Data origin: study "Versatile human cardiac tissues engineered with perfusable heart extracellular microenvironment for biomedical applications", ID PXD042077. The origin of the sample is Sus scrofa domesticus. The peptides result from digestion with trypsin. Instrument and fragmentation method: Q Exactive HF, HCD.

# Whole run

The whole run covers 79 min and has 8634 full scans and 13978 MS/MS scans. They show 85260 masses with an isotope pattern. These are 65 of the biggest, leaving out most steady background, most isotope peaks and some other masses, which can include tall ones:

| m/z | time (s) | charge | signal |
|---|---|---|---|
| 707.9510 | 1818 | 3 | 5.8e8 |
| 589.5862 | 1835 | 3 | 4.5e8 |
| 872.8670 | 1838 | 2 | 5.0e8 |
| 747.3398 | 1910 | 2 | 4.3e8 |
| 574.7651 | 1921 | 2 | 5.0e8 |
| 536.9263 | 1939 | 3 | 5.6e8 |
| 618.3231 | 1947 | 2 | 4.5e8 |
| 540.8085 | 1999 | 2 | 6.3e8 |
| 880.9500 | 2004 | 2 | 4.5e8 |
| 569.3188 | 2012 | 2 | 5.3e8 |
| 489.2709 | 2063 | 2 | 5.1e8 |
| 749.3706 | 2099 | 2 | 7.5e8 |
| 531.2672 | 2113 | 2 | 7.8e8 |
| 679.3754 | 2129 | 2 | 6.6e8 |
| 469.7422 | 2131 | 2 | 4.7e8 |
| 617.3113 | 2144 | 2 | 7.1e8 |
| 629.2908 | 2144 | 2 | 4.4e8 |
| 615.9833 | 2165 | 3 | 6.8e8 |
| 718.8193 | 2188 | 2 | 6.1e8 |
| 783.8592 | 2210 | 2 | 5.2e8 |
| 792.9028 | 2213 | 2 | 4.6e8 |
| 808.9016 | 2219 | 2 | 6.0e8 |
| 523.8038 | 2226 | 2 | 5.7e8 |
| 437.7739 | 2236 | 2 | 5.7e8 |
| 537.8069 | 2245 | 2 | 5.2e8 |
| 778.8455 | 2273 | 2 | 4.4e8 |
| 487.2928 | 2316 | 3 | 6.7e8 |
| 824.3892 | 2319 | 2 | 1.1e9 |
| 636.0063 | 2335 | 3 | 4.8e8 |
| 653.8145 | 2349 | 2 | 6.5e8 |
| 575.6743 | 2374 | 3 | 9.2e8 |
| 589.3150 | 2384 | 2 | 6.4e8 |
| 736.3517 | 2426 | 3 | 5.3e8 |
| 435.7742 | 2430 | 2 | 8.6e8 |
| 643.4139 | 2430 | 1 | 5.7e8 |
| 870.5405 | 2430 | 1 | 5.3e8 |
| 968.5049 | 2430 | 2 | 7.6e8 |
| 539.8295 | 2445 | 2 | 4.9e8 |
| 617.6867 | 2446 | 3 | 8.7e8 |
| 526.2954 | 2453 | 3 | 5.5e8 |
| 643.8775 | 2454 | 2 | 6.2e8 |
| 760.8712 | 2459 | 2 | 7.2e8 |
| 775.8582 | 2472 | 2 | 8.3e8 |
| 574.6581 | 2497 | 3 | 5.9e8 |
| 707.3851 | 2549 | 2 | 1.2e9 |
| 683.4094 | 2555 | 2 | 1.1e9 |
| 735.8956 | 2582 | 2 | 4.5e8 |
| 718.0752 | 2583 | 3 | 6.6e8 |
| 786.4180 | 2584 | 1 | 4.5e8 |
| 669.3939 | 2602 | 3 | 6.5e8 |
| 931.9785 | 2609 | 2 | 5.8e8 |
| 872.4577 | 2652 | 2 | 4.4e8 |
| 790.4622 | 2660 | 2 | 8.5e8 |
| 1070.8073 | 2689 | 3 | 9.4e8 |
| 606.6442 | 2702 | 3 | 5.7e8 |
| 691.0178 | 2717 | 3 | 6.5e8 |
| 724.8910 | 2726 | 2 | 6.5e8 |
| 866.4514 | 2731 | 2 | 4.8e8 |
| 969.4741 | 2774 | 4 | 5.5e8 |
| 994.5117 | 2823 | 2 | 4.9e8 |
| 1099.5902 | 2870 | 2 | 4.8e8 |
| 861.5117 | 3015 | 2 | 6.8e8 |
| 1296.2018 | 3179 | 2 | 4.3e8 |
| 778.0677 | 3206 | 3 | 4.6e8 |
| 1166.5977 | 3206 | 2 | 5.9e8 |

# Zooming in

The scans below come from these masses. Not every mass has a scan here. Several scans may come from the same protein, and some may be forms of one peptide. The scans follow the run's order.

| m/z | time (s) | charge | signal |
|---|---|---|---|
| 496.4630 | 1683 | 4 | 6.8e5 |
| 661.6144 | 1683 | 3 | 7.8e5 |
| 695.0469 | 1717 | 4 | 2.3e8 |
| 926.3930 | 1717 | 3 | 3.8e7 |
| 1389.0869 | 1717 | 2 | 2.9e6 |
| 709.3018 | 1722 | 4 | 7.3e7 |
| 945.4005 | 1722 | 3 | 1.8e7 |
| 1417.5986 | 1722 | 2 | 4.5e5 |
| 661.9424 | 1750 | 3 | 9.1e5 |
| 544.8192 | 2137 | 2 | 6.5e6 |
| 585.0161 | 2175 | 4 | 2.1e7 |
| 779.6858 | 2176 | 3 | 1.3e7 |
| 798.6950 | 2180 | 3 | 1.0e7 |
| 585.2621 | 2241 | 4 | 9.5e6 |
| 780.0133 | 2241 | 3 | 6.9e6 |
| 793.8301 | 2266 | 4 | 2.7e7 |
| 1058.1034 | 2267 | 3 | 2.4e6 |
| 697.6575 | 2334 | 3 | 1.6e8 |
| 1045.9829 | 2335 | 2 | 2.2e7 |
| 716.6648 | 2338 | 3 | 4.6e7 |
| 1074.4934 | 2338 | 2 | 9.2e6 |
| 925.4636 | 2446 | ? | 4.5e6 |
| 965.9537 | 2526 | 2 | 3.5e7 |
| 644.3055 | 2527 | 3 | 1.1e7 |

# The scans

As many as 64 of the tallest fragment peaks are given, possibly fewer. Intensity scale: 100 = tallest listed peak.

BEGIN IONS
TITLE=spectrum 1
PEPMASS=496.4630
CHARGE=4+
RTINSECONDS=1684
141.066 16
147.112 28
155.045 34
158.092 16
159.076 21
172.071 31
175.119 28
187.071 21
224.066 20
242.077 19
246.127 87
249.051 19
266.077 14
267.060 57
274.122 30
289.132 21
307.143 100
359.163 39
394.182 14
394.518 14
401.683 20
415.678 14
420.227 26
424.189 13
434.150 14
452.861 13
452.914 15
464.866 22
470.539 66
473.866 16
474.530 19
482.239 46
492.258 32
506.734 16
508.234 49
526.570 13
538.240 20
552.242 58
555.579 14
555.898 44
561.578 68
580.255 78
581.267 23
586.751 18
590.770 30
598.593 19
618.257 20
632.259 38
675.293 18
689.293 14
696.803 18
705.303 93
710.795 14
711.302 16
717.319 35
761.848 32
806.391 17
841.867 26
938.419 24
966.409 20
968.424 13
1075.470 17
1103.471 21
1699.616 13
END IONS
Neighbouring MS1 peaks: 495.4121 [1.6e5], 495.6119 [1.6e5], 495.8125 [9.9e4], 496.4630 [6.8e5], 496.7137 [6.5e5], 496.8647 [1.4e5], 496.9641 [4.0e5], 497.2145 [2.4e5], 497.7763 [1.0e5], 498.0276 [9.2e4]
Best hit: NGEC(cam)INDRGSYHC(cam)IC(cam)K
Match probability: 99%
Fragment annotation: 147.112: y1, 155.045: b2-17, 159.076: int. GE-28, 172.071: b2, 187.071: int. GE, 246.127: int. C(cam)I-28, 274.122: int. C(cam)I, 289.132: y2-18, 307.143: y2, 359.163: y5^2, 394.182: y9^3, 394.518: y9^3 iso1, 420.227: y3, 434.150: int. C(cam)IC(cam), 470.539: y11^3, 508.234: y12^3, 561.578: y13^3, 580.255: y4, 590.770: y9^2, 705.303: y11^2, 717.319: y5, 761.848: y12^2, 841.867: y13^2

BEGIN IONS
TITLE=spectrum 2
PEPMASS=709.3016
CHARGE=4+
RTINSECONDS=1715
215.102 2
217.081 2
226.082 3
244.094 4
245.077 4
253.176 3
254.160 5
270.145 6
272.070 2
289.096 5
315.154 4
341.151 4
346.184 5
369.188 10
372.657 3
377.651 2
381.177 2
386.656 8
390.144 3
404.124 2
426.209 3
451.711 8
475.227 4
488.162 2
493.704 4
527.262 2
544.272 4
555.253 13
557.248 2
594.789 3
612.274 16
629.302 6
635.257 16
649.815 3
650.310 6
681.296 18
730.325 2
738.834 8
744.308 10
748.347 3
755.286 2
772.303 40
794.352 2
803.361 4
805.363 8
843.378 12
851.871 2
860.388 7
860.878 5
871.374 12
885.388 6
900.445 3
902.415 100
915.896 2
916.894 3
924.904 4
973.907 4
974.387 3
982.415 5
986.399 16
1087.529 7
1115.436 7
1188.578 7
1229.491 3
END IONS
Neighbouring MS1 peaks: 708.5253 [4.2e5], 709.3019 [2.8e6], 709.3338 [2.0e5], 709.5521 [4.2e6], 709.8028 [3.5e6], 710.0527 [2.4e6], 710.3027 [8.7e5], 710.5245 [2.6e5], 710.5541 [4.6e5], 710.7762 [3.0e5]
Best hit: RPDGEGC(cam)VDENEC(cam)QTK(cam)PGIC(cam)ENGR
Match probability: 90%
Fragment annotation: 215.102: int. VD, 217.081: int. DE-28, 226.082: int. EN-18, 244.094: int. EN, 245.077: int. DE, 254.160: b2, 289.096: int. C(cam)Q, 346.184: y3, 369.188: b3, 377.651: b7-18^2, 386.656: b7^2, 390.144: int. C(cam)QT, 404.124: int. NEC(cam), 426.209: b4, 451.711: y8^2, 475.227: y4, 488.162: int. DENE, 493.704: b9^2, 544.272: y9^2, 555.253: b5, 594.789: y10^2, 612.274: b6, 635.257: y5, 649.815: y11-18^2, 650.310: y11-17^2, 730.325: y6-18, 738.834: y12^2, 744.308: a7, 748.347: y6, 772.303: b7, 794.352: y13-18^2, 803.361: y13^2, 805.363: y7, 843.378: a8, 851.871: y14-17^2, 860.388: y14^2, 871.374: b8, 885.388: y8-17, 902.415: y8, 915.896: y15-18^2, 924.904: y15^2, 973.907: y16-17^2, 982.415: y16^2, 986.399: b9, 1087.529: y9, 1115.436: b10, 1188.578: y10, 1229.491: b11

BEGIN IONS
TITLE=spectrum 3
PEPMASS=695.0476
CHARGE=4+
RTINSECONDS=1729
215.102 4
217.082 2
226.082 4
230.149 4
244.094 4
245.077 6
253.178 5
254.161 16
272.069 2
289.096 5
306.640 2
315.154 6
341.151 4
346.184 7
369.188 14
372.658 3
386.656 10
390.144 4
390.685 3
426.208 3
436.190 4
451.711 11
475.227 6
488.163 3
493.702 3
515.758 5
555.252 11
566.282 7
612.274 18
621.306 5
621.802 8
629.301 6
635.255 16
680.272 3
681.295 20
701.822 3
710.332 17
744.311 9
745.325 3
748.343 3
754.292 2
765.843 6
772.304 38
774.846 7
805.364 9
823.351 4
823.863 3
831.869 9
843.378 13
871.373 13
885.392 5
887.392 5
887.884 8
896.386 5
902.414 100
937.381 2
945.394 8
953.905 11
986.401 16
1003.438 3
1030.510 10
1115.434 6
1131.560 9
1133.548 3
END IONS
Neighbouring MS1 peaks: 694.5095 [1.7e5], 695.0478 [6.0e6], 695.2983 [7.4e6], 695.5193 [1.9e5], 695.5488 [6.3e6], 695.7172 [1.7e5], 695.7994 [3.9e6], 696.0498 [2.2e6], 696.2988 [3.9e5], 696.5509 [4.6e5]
Against scan 2, this peptide measures about 57.02 Da lighter. The peaks in common include scan 2's b10, y3, y4, y5, y6, y7, y8 and y8^2. Shifted by that mass, divided by the ion's charge: that scan's y9 to 1030.510, y9^2 to 515.758, y10 to 1131.560, y10^2 to 566.282, y12^2 to 710.332.
Best hit: RPDGEGC(cam)VDENEC(cam)QTKPGIC(cam)ENGR
Match probability: 99%
Fragment annotation: 215.102: int. VD, 217.082: int. DE-28, 226.082: int. EN-18, 230.149: int. TK, 244.094: int. EN, 245.077: int. DE, 254.161: b2, 289.096: int. C(cam)Q, 306.640: b6^2, 346.184: y3, 369.188: b3, 386.656: b7^2, 390.144: int. C(cam)QT, 426.208: b4, 436.190: b8^2, 451.711: y8^2, 475.227: y4, 488.163: int. DENE, 493.702: b9^2, 515.758: y9^2, 555.252: b5, 566.282: y10^2, 612.274: b6, 621.306: y11-18^2, 621.802: y11-17^2, 635.255: y5, 710.332: y12^2, 744.311: a7, 748.343: y6, 754.292: b7-18, 765.843: y13-18^2, 772.304: b7, 774.846: y13^2, 805.364: y7, 823.351: y14-17^2, 831.869: y14^2, 843.378: a8, 871.373: b8, 885.392: y8-17, 887.392: y15-18^2, 887.884: y15-17^2, 896.386: y15^2, 902.414: y8, 945.394: y16-17^2, 953.905: y16^2, 986.401: b9, 1003.438: y17^2, 1030.510: y9, 1115.434: b10, 1131.560: y10

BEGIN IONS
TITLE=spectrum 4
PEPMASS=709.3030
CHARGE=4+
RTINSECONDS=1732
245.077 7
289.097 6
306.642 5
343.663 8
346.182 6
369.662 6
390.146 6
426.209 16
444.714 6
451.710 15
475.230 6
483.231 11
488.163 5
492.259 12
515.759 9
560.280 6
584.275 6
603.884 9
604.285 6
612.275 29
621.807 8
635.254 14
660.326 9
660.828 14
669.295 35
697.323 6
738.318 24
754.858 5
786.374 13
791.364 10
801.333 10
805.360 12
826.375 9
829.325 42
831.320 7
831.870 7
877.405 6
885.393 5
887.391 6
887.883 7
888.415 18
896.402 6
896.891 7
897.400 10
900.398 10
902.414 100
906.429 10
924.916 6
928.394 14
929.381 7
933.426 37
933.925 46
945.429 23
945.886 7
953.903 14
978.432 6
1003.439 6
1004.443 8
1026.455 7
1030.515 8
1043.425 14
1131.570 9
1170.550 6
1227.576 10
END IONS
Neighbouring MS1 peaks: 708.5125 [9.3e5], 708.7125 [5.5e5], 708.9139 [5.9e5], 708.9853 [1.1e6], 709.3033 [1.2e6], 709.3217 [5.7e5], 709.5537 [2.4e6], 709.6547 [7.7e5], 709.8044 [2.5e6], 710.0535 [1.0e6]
The same precursor as scan 2 and at about the same time. A modification may sit on another residue here, which would move the fragments between the two sites. Shared peaks include scan 2's y3, y4, y5, y7, y8 and y8^2.
Best hit: (cam)-RPDGEGC(cam)VDENEC(cam)QTKPGIC(cam)ENGR
Match probability: 70%
Competing matches: something unlisted, probability 30%
Fragment annotation: 245.077: int. DE, 289.097: int. C(cam)Q, 306.642: b5^2, 346.182: y3, 390.146: int. C(cam)QT, 426.209: b3, 451.710: y8^2, 475.230: y4, 483.231: b4, 488.163: int. DENE, 515.759: y9^2, 584.275: a5, 612.275: b5, 635.254: y5, 669.295: b6, 801.333: a7, 805.360: y7, 829.325: b7, 831.870: y14^2, 885.393: y8-17, 887.391: y15-18^2, 887.883: y15-17^2, 900.398: a8, 902.414: y8, 928.394: b8, 953.903: y16^2, 1003.439: y17^2, 1030.515: y9, 1043.425: b9

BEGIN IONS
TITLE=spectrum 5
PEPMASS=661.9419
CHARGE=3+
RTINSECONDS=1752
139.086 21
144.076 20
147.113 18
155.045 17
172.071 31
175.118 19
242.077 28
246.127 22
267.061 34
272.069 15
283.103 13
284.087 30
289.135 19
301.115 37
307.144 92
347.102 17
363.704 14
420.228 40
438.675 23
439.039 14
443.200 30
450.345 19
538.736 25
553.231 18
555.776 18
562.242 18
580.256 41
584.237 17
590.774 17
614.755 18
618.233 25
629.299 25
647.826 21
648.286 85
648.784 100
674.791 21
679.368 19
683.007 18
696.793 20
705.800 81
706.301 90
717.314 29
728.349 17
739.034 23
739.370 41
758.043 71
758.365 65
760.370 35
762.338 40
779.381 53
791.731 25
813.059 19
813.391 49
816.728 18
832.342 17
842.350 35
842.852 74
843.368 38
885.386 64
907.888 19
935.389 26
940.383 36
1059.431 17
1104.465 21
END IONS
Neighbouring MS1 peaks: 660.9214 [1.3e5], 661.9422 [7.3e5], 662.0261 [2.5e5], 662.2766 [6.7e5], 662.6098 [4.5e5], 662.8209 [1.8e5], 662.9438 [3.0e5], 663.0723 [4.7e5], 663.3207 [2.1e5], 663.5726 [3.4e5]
Relative to scan 1, the neutral mass is about 0.98 Da heavier. Recurring here: scan 1's b2, y1, y2, y3, y4, y5 and y9^2. Shifted by that mass, divided by the ion's charge: that scan's y11^2 to 705.800, y12^2 to 762.338, y13^2 to 842.350.
Best hit: NGEC(cam)IN(deam)DRGSYHC(cam)IC(cam)K
Match probability: 99%
Fragment annotation: 144.076: a2, 147.113: y1, 155.045: b2-17, 172.071: b2, 283.103: b3-18, 284.087: b3-17, 289.135: y2-18, 301.115: b3, 307.144: y2, 347.102: int. GEC(cam), 420.228: y3, 580.256: y4, 590.774: y9^2, 648.286: y10^2, 648.784: y10^2 iso1, 696.793: y11-18^2, 705.800: y11^2, 706.301: y11^2 iso1, 717.314: y5, 762.338: y12^2, 842.350: y13^2, 935.389: y15^2

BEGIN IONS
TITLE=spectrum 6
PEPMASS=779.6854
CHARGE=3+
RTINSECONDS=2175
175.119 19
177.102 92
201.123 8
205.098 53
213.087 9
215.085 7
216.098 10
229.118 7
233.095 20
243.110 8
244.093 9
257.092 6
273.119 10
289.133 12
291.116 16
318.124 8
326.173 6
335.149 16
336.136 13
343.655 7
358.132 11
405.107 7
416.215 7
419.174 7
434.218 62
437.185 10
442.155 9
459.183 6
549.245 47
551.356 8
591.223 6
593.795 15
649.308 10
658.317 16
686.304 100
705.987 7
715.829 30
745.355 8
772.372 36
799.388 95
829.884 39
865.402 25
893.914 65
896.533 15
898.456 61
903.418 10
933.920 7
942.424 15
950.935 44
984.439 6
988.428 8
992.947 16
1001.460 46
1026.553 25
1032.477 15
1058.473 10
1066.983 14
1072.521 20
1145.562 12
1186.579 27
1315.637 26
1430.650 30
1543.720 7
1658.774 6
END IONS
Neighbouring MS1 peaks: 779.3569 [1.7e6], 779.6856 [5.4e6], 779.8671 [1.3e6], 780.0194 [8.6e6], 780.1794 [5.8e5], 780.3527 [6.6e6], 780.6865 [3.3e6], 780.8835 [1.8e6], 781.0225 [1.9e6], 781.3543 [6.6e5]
Best hit: GFMTNGADIDEC(cam)KVIHDVC(cam)R
Match probability: 99%
Fragment annotation: 175.119: y1, 177.102: a2, 201.123: int. DI-28, 205.098: b2, 215.085: int. MT-18, 216.098: int. TN, 229.118: int. DI, 233.095: int. MT, 243.110: int. NGA, 244.093: int. GAD, 273.119: int. TNG, 289.133: int. C(cam)K, 318.124: b3-18, 335.149: y2, 336.136: b3, 343.655: y5^2, 405.107: int. DEC(cam), 419.174: b4-18, 434.218: y3, 437.185: b4, 549.245: y4, 591.223: b6-17, 593.795: y9^2, 649.308: y10-18^2, 658.317: y10^2, 686.304: y5, 715.829: y11^2, 772.372: y12^2, 799.388: y6, 829.884: y13^2, 865.402: y14^2, 893.914: y15^2, 898.456: y7, 942.424: y16-17^2, 950.935: y16^2, 992.947: b18-18^2, 1001.460: y17^2, 1026.553: y8, 1058.473: y18-17^2, 1066.983: y18^2, 1186.579: y9, 1430.650: y11, 1658.774: y13

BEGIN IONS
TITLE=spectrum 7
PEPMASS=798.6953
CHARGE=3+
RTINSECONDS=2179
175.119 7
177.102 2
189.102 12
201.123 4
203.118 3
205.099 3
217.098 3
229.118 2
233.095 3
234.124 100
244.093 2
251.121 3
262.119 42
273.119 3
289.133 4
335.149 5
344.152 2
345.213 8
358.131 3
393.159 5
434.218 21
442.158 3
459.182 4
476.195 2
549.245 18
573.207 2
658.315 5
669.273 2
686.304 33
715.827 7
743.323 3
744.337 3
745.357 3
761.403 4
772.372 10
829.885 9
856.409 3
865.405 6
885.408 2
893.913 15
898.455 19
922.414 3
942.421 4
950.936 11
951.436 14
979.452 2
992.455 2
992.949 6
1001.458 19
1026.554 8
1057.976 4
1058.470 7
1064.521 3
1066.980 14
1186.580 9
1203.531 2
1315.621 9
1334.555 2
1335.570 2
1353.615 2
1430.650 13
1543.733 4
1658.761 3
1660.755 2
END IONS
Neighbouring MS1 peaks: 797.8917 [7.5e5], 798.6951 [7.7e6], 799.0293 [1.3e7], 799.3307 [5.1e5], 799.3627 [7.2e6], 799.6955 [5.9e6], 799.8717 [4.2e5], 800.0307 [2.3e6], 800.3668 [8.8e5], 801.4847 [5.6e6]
Compared with scan 6, the neutral mass is about 57.03 Da heavier. The peaks in common include scan 6's y12^2, y13, y13^2, y14^2, y15^2, y16^2, y17^2 and y18^2. Moved by the same mass: scan 6's b3 to 393.159.
Best hit: (cam)-GFMTNGADIDEC(cam)KVIHDVC(cam)R
Match probability: 70%
Competing matches: something unlisted, probability 30%
Fragment annotation: 175.119: y1, 201.123: int. DI-28, 205.099: int. MT-28, 229.118: int. DI, 233.095: int. MT, 234.124: a2, 244.093: int. GAD, 262.119: b2, 273.119: int. TNG, 289.133: int. C(cam)K, 335.149: y2, 393.159: b3, 434.218: y3, 476.195: b4-18, 549.245: y4, 658.315: y10^2, 669.273: y5-17, 686.304: y5, 715.827: y11^2, 772.372: y12^2, 829.885: y13^2, 865.405: y14^2, 885.408: y15-17^2, 893.913: y15^2, 898.455: y7, 942.421: y16-17^2, 950.936: y16^2, 951.436: y16^2 iso1, 992.455: y17-18^2, 992.949: y17-17^2, 1001.458: y17^2, 1026.554: y8, 1057.976: y18-18^2, 1058.470: y18-17^2, 1066.980: y18^2, 1186.580: y9, 1315.621: y10, 1430.650: y11, 1543.733: y12, 1658.761: y13

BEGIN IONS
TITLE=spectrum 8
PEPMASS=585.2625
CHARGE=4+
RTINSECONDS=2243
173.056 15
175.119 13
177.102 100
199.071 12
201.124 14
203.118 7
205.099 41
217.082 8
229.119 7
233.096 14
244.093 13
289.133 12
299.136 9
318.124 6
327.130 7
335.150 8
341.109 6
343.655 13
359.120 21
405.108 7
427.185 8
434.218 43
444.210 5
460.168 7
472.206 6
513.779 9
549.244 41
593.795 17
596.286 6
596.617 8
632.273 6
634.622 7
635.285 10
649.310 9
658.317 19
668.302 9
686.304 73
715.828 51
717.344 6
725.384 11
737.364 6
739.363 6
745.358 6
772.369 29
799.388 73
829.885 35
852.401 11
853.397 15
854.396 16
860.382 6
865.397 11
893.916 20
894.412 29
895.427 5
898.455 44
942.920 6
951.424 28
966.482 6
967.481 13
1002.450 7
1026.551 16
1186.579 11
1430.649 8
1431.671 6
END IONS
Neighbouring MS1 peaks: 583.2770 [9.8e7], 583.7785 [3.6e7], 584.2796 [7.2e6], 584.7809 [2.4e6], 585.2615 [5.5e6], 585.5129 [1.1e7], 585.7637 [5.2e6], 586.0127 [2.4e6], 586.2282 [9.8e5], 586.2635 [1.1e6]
Against scan 6, the neutral mass is about 0.99 Da heavier. Shared peaks include that scan's y9^2, y10^2, y11, y11^2, y12^2, y13^2, y14^2 and y15^2. Moved by the same mass, divided by the ion's charge: scan 6's y16^2 to 951.424.
Best hit: GFMTN(deam)GADIDEC(cam)KVIHDVC(cam)R
Match probability: 95%
Fragment annotation: 173.056: int. N(deam)G, 175.119: y1, 177.102: a2, 199.071: int. TN(deam)-18, 201.124: int. DI-28, 205.099: b2, 217.082: int. TN(deam), 229.119: int. DI, 233.096: int. MT, 244.093: int. N(deam)GA, 289.133: int. C(cam)K, 318.124: b3-18, 335.150: y2, 343.655: y5^2, 359.120: int. N(deam)GAD, 405.108: int. DEC(cam), 434.218: y3, 513.779: y8^2, 549.244: y4, 593.795: y9^2, 634.622: y16^3, 649.310: y10-18^2, 658.317: y10^2, 668.302: y17^3, 686.304: y5, 715.828: y11^2, 772.369: y12^2, 799.388: y6, 829.885: y13^2, 865.397: y14^2, 893.916: y15^2, 894.412: y15^2 iso1, 898.455: y7, 942.920: y16-17^2, 951.424: y16^2, 1002.450: b18^2, 1026.551: y8, 1186.579: y9, 1430.649: y11

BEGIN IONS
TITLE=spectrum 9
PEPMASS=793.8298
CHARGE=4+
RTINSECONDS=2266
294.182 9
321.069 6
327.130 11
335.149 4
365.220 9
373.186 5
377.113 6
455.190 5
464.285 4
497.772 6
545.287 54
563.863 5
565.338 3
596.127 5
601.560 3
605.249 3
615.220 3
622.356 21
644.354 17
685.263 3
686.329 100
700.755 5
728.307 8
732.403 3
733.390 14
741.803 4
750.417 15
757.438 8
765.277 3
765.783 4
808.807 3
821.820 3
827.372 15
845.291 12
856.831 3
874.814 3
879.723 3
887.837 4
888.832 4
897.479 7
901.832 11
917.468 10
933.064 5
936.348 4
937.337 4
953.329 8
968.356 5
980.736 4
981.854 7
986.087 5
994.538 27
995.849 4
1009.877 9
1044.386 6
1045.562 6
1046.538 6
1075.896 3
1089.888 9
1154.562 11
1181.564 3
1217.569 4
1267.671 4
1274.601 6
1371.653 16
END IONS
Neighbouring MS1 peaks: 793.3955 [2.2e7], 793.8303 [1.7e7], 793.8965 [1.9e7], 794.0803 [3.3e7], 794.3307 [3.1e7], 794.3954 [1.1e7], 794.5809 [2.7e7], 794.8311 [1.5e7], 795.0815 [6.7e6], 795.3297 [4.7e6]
Best hit: SEC(cam)C(cam)C(cam)DGGRGWGPHC(cam)EIC(cam)PFQGTVAFK
Match probability: 99%
Fragment annotation: 294.182: y2, 365.220: y3, 373.186: int. PFQ, 377.113: b3, 464.285: y4, 497.772: y9^2, 565.338: y5, 596.127: int. C(cam)C(cam)C(cam)D, 622.356: y6, 732.403: y7-18, 733.390: y7-17, 750.417: y7, 808.807: b14^2, 897.479: y8, 953.329: b16^2, 986.087: y25^3, 994.538: y9, 1009.877: b17^2, 1089.888: b18^2, 1154.562: y10, 1267.671: y11

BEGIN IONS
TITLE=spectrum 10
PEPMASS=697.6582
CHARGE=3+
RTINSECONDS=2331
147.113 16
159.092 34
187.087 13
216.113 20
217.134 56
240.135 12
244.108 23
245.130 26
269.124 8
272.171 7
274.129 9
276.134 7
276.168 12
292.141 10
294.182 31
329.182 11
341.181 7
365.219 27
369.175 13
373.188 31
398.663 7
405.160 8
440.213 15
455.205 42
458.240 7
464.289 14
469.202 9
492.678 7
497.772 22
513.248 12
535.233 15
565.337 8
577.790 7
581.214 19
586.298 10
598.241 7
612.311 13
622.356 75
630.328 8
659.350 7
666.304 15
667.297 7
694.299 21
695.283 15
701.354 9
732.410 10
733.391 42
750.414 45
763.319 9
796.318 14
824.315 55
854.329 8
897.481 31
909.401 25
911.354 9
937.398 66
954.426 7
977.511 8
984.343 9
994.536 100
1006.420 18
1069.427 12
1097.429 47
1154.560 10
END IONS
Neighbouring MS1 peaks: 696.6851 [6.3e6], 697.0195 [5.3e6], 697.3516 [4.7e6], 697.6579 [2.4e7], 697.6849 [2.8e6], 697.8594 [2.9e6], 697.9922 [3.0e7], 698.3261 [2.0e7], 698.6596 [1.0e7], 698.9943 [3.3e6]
Against scan 9, this peptide measures about 1081.34 Da lighter. Shared peaks include that scan's y4, y5, y6, y7, y8, y9, y9^2 and y10. Shifted by that mass, divided by the ion's charge: scan 9's b17^2 to 469.202 (b8^2 here).
Best hit: GWGPHC(cam)EIC(cam)PFQGTVAFK
Match probability: 99%
Fragment annotation: 147.113: y1, 159.092: imm. W, 216.113: a2, 217.134: int. PF-28, 244.108: b2, 245.130: int. PF, 276.134: int. FQ, 292.141: int. GPH, 294.182: y2, 329.182: int. GTVA, 365.219: y3, 373.188: int. PFQ, 405.160: int. C(cam)PF, 464.289: y4, 469.202: b8^2, 497.772: y9^2, 565.337: y5, 577.790: y10^2, 622.356: y6, 630.328: int. PFQGTV, 732.410: y7-18, 733.391: y7-17, 750.414: y7, 796.318: a7, 824.315: b7, 897.481: y8, 909.401: a8, 937.398: b8, 977.511: y9-17, 994.536: y9, 1097.429: b9, 1154.560: y10

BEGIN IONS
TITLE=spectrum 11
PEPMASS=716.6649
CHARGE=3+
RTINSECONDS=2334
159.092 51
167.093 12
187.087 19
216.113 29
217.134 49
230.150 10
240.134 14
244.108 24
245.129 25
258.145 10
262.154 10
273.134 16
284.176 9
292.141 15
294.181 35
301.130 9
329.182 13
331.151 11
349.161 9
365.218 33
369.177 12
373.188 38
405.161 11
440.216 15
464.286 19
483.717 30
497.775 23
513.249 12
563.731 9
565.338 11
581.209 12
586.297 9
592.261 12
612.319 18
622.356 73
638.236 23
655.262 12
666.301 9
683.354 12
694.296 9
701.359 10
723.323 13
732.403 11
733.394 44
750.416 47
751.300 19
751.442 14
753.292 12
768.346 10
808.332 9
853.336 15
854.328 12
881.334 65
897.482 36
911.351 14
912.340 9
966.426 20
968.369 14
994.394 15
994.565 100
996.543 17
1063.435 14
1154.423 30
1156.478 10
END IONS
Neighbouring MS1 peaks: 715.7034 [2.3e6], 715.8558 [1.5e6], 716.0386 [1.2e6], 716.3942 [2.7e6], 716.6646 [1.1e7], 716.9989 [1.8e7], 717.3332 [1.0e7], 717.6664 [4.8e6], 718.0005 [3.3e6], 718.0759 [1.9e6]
Best hit: (cam)-GWGPHC(cam)EIC(cam)PFQGTVAFK
Match probability: 40%
Competing matches: GWGPH(cam)C(cam)EIC(cam)PFQGTVAFK, probability 30%; something unlisted, probability 30%
Fragment annotation (first sequence): 159.092: imm. W, 240.134: int. GTV-18, 258.145: int. GTV, 273.134: a2, 292.141: int. GPH, 294.181: y2, 301.130: b2, 329.182: int. GTVA, 365.218: y3, 373.188: int. PFQ, 405.161: int. C(cam)PF, 464.286: y4, 497.775: y9^2, 565.338: y5, 592.261: b5, 622.356: y6, 732.403: y7-18, 733.394: y7-17, 750.416: y7, 853.336: a7, 881.334: b7, 897.482: y8

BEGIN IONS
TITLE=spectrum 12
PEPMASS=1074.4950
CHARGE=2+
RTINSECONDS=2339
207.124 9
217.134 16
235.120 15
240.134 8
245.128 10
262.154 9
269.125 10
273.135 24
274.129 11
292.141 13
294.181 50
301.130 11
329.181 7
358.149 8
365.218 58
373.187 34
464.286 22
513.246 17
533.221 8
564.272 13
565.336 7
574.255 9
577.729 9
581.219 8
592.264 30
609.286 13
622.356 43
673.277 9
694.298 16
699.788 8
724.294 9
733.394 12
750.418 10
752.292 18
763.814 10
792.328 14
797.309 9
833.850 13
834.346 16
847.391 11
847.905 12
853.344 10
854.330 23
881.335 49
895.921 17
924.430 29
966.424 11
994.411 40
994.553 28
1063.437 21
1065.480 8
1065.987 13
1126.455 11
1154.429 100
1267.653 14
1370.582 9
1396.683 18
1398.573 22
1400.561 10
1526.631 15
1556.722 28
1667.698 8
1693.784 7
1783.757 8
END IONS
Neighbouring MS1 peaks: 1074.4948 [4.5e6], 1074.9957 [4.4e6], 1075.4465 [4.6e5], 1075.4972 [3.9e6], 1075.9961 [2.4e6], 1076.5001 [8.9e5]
Best hit: (cam)-GWGPHC(cam)EIC(cam)PFQGTVAFK
Match probability: 45%
Competing matches: something unlisted, probability 55%
Fragment annotation: 207.124: int. PH-28, 217.134: int. PF-28, 235.120: int. PH, 245.128: int. PF, 273.135: a2, 292.141: int. GPH, 294.181: y2, 301.130: b2, 329.181: int. GTVA, 358.149: b3, 365.218: y3, 373.187: int. PFQ, 464.286: y4, 533.221: int. C(cam)PFQ, 564.272: a5, 565.336: y5, 574.255: b5-18, 577.729: b9^2, 592.264: b5, 622.356: y6, 699.788: b11^2, 724.294: a6, 733.394: y7-17, 750.418: y7, 752.292: b6, 763.814: b12^2, 792.328: b13^2, 797.309: int. PHC(cam)EIC(cam), 833.850: b14-18^2, 834.346: b14-17^2, 847.391: y14^2, 853.344: a7, 881.335: b7, 895.921: y15^2, 924.430: y16^2, 966.424: a8, 994.411: b8, 1065.480: parent-18^2, 1065.987: parent-17^2, 1267.653: y11, 1370.582: a11, 1396.683: y12, 1398.573: b11, 1526.631: b12, 1556.722: y13, 1693.784: y14, 1783.757: b15

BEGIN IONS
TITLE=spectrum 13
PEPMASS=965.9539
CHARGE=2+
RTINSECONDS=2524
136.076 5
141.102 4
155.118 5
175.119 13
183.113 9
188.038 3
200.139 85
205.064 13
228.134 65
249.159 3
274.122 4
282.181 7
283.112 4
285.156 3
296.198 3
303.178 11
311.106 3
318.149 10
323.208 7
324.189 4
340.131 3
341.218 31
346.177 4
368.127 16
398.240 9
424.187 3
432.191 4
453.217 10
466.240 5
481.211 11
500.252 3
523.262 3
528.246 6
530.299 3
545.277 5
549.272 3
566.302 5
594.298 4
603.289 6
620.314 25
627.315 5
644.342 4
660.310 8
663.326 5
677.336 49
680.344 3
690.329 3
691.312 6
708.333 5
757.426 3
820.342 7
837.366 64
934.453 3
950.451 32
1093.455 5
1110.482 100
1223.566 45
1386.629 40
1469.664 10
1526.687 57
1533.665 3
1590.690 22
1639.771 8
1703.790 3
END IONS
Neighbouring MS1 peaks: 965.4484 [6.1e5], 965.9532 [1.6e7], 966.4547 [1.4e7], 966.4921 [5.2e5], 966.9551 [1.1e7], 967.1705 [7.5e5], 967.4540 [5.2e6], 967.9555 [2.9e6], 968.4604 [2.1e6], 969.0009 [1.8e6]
Best hit: NLIGM(ox)YIC(cam)IC(cam)GPGYQR
Match probability: 99%
Fragment annotation: 136.076: imm. Y, 175.119: y1, 200.139: a2, 205.064: int. GM(ox), 228.134: b2, 274.122: int. IC(cam), 283.112: int. M(ox)Y-28, 303.178: y2, 311.106: int. M(ox)Y, 318.149: int. IGM(ox), 323.208: b3-18, 324.189: b3-17, 341.218: b3, 368.127: int. GM(ox)Y, 398.240: b4, 424.187: int. M(ox)YI, 466.240: y3, 481.211: int. IGM(ox)Y, 523.262: y4, 528.246: b5-17, 545.277: b5, 603.289: y5-17, 620.314: y5, 644.342: b6-64, 660.310: y6-17, 677.336: y6, 680.344: a6, 690.329: b6-18, 691.312: b6-17, 708.333: b6, 757.426: b7-64, 820.342: y7-17, 837.366: y7, 950.451: y8, 1093.455: y9-17, 1110.482: y9, 1223.566: y10, 1386.629: y11, 1469.664: y12-64, 1526.687: y13-64, 1533.665: y12, 1590.690: y13, 1639.771: y14-64

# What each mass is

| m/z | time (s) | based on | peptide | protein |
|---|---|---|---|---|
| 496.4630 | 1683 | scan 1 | NGEC(cam)INDRGSYHC(cam)IC(cam)K | FBN1 |
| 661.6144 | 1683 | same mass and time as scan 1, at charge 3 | NGEC(cam)INDRGSYHC(cam)IC(cam)K | FBN1 |
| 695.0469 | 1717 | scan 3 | RPDGEGC(cam)VDENEC(cam)QTKPGIC(cam)ENGR | FBN1 |
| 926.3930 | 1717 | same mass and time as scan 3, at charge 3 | RPDGEGC(cam)VDENEC(cam)QTKPGIC(cam)ENGR | FBN1 |
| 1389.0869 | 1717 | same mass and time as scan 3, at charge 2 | RPDGEGC(cam)VDENEC(cam)QTKPGIC(cam)ENGR | FBN1 |
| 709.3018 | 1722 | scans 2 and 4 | RPDGEGC(cam)VDENEC(cam)QTK(cam)PGIC(cam)ENGR | FBN1 |
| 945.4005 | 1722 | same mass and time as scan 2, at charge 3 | RPDGEGC(cam)VDENEC(cam)QTK(cam)PGIC(cam)ENGR | FBN1 |
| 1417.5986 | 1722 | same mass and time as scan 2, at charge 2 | RPDGEGC(cam)VDENEC(cam)QTK(cam)PGIC(cam)ENGR | FBN1 |
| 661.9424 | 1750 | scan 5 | NGEC(cam)IN(deam)DRGSYHC(cam)IC(cam)K | FBN1 |
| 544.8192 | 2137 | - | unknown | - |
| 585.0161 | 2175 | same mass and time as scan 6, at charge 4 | GFMTNGADIDEC(cam)KVIHDVC(cam)R | FBN1 |
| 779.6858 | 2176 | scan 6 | GFMTNGADIDEC(cam)KVIHDVC(cam)R | FBN1 |
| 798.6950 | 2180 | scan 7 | (cam)-GFMTNGADIDEC(cam)KVIHDVC(cam)R (uncertain) | FBN1, if the peptide is right |
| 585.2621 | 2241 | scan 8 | GFMTN(deam)GADIDEC(cam)KVIHDVC(cam)R | FBN1 |
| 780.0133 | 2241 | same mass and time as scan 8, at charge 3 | GFMTN(deam)GADIDEC(cam)KVIHDVC(cam)R | FBN1 |
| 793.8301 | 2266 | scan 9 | SEC(cam)C(cam)C(cam)DGGRGWGPHC(cam)EIC(cam)PFQGTVAFK | FBN1 |
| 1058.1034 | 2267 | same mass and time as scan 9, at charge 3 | SEC(cam)C(cam)C(cam)DGGRGWGPHC(cam)EIC(cam)PFQGTVAFK | FBN1 |
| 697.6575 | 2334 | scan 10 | GWGPHC(cam)EIC(cam)PFQGTVAFK | FBN1 |
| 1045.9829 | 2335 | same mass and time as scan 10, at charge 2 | GWGPHC(cam)EIC(cam)PFQGTVAFK | FBN1 |
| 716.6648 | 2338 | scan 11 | (cam)-GWGPHC(cam)EIC(cam)PFQGTVAFK (only a guess) | FBN1, if the peptide is right |
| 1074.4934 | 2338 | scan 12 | (cam)-GWGPHC(cam)EIC(cam)PFQGTVAFK (only a guess) | FBN1, if the peptide is right |
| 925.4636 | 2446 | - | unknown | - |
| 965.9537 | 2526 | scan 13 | NLIGM(ox)YIC(cam)IC(cam)GPGYQR | FBN1 |
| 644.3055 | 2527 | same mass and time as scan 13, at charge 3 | NLIGM(ox)YIC(cam)IC(cam)GPGYQR | FBN1 |

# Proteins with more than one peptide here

- Scans 1, 2, 3, 5, 6, 8, 9, 10 and 13: 6 peptides of Fibrillin-1 (FBN1, Q9TV36). These scans cover residues 2267-2306, 2361-2387 and 2395-2430 of its 2871 residues. Scans 4, 7, 11 and 12 may belong here too.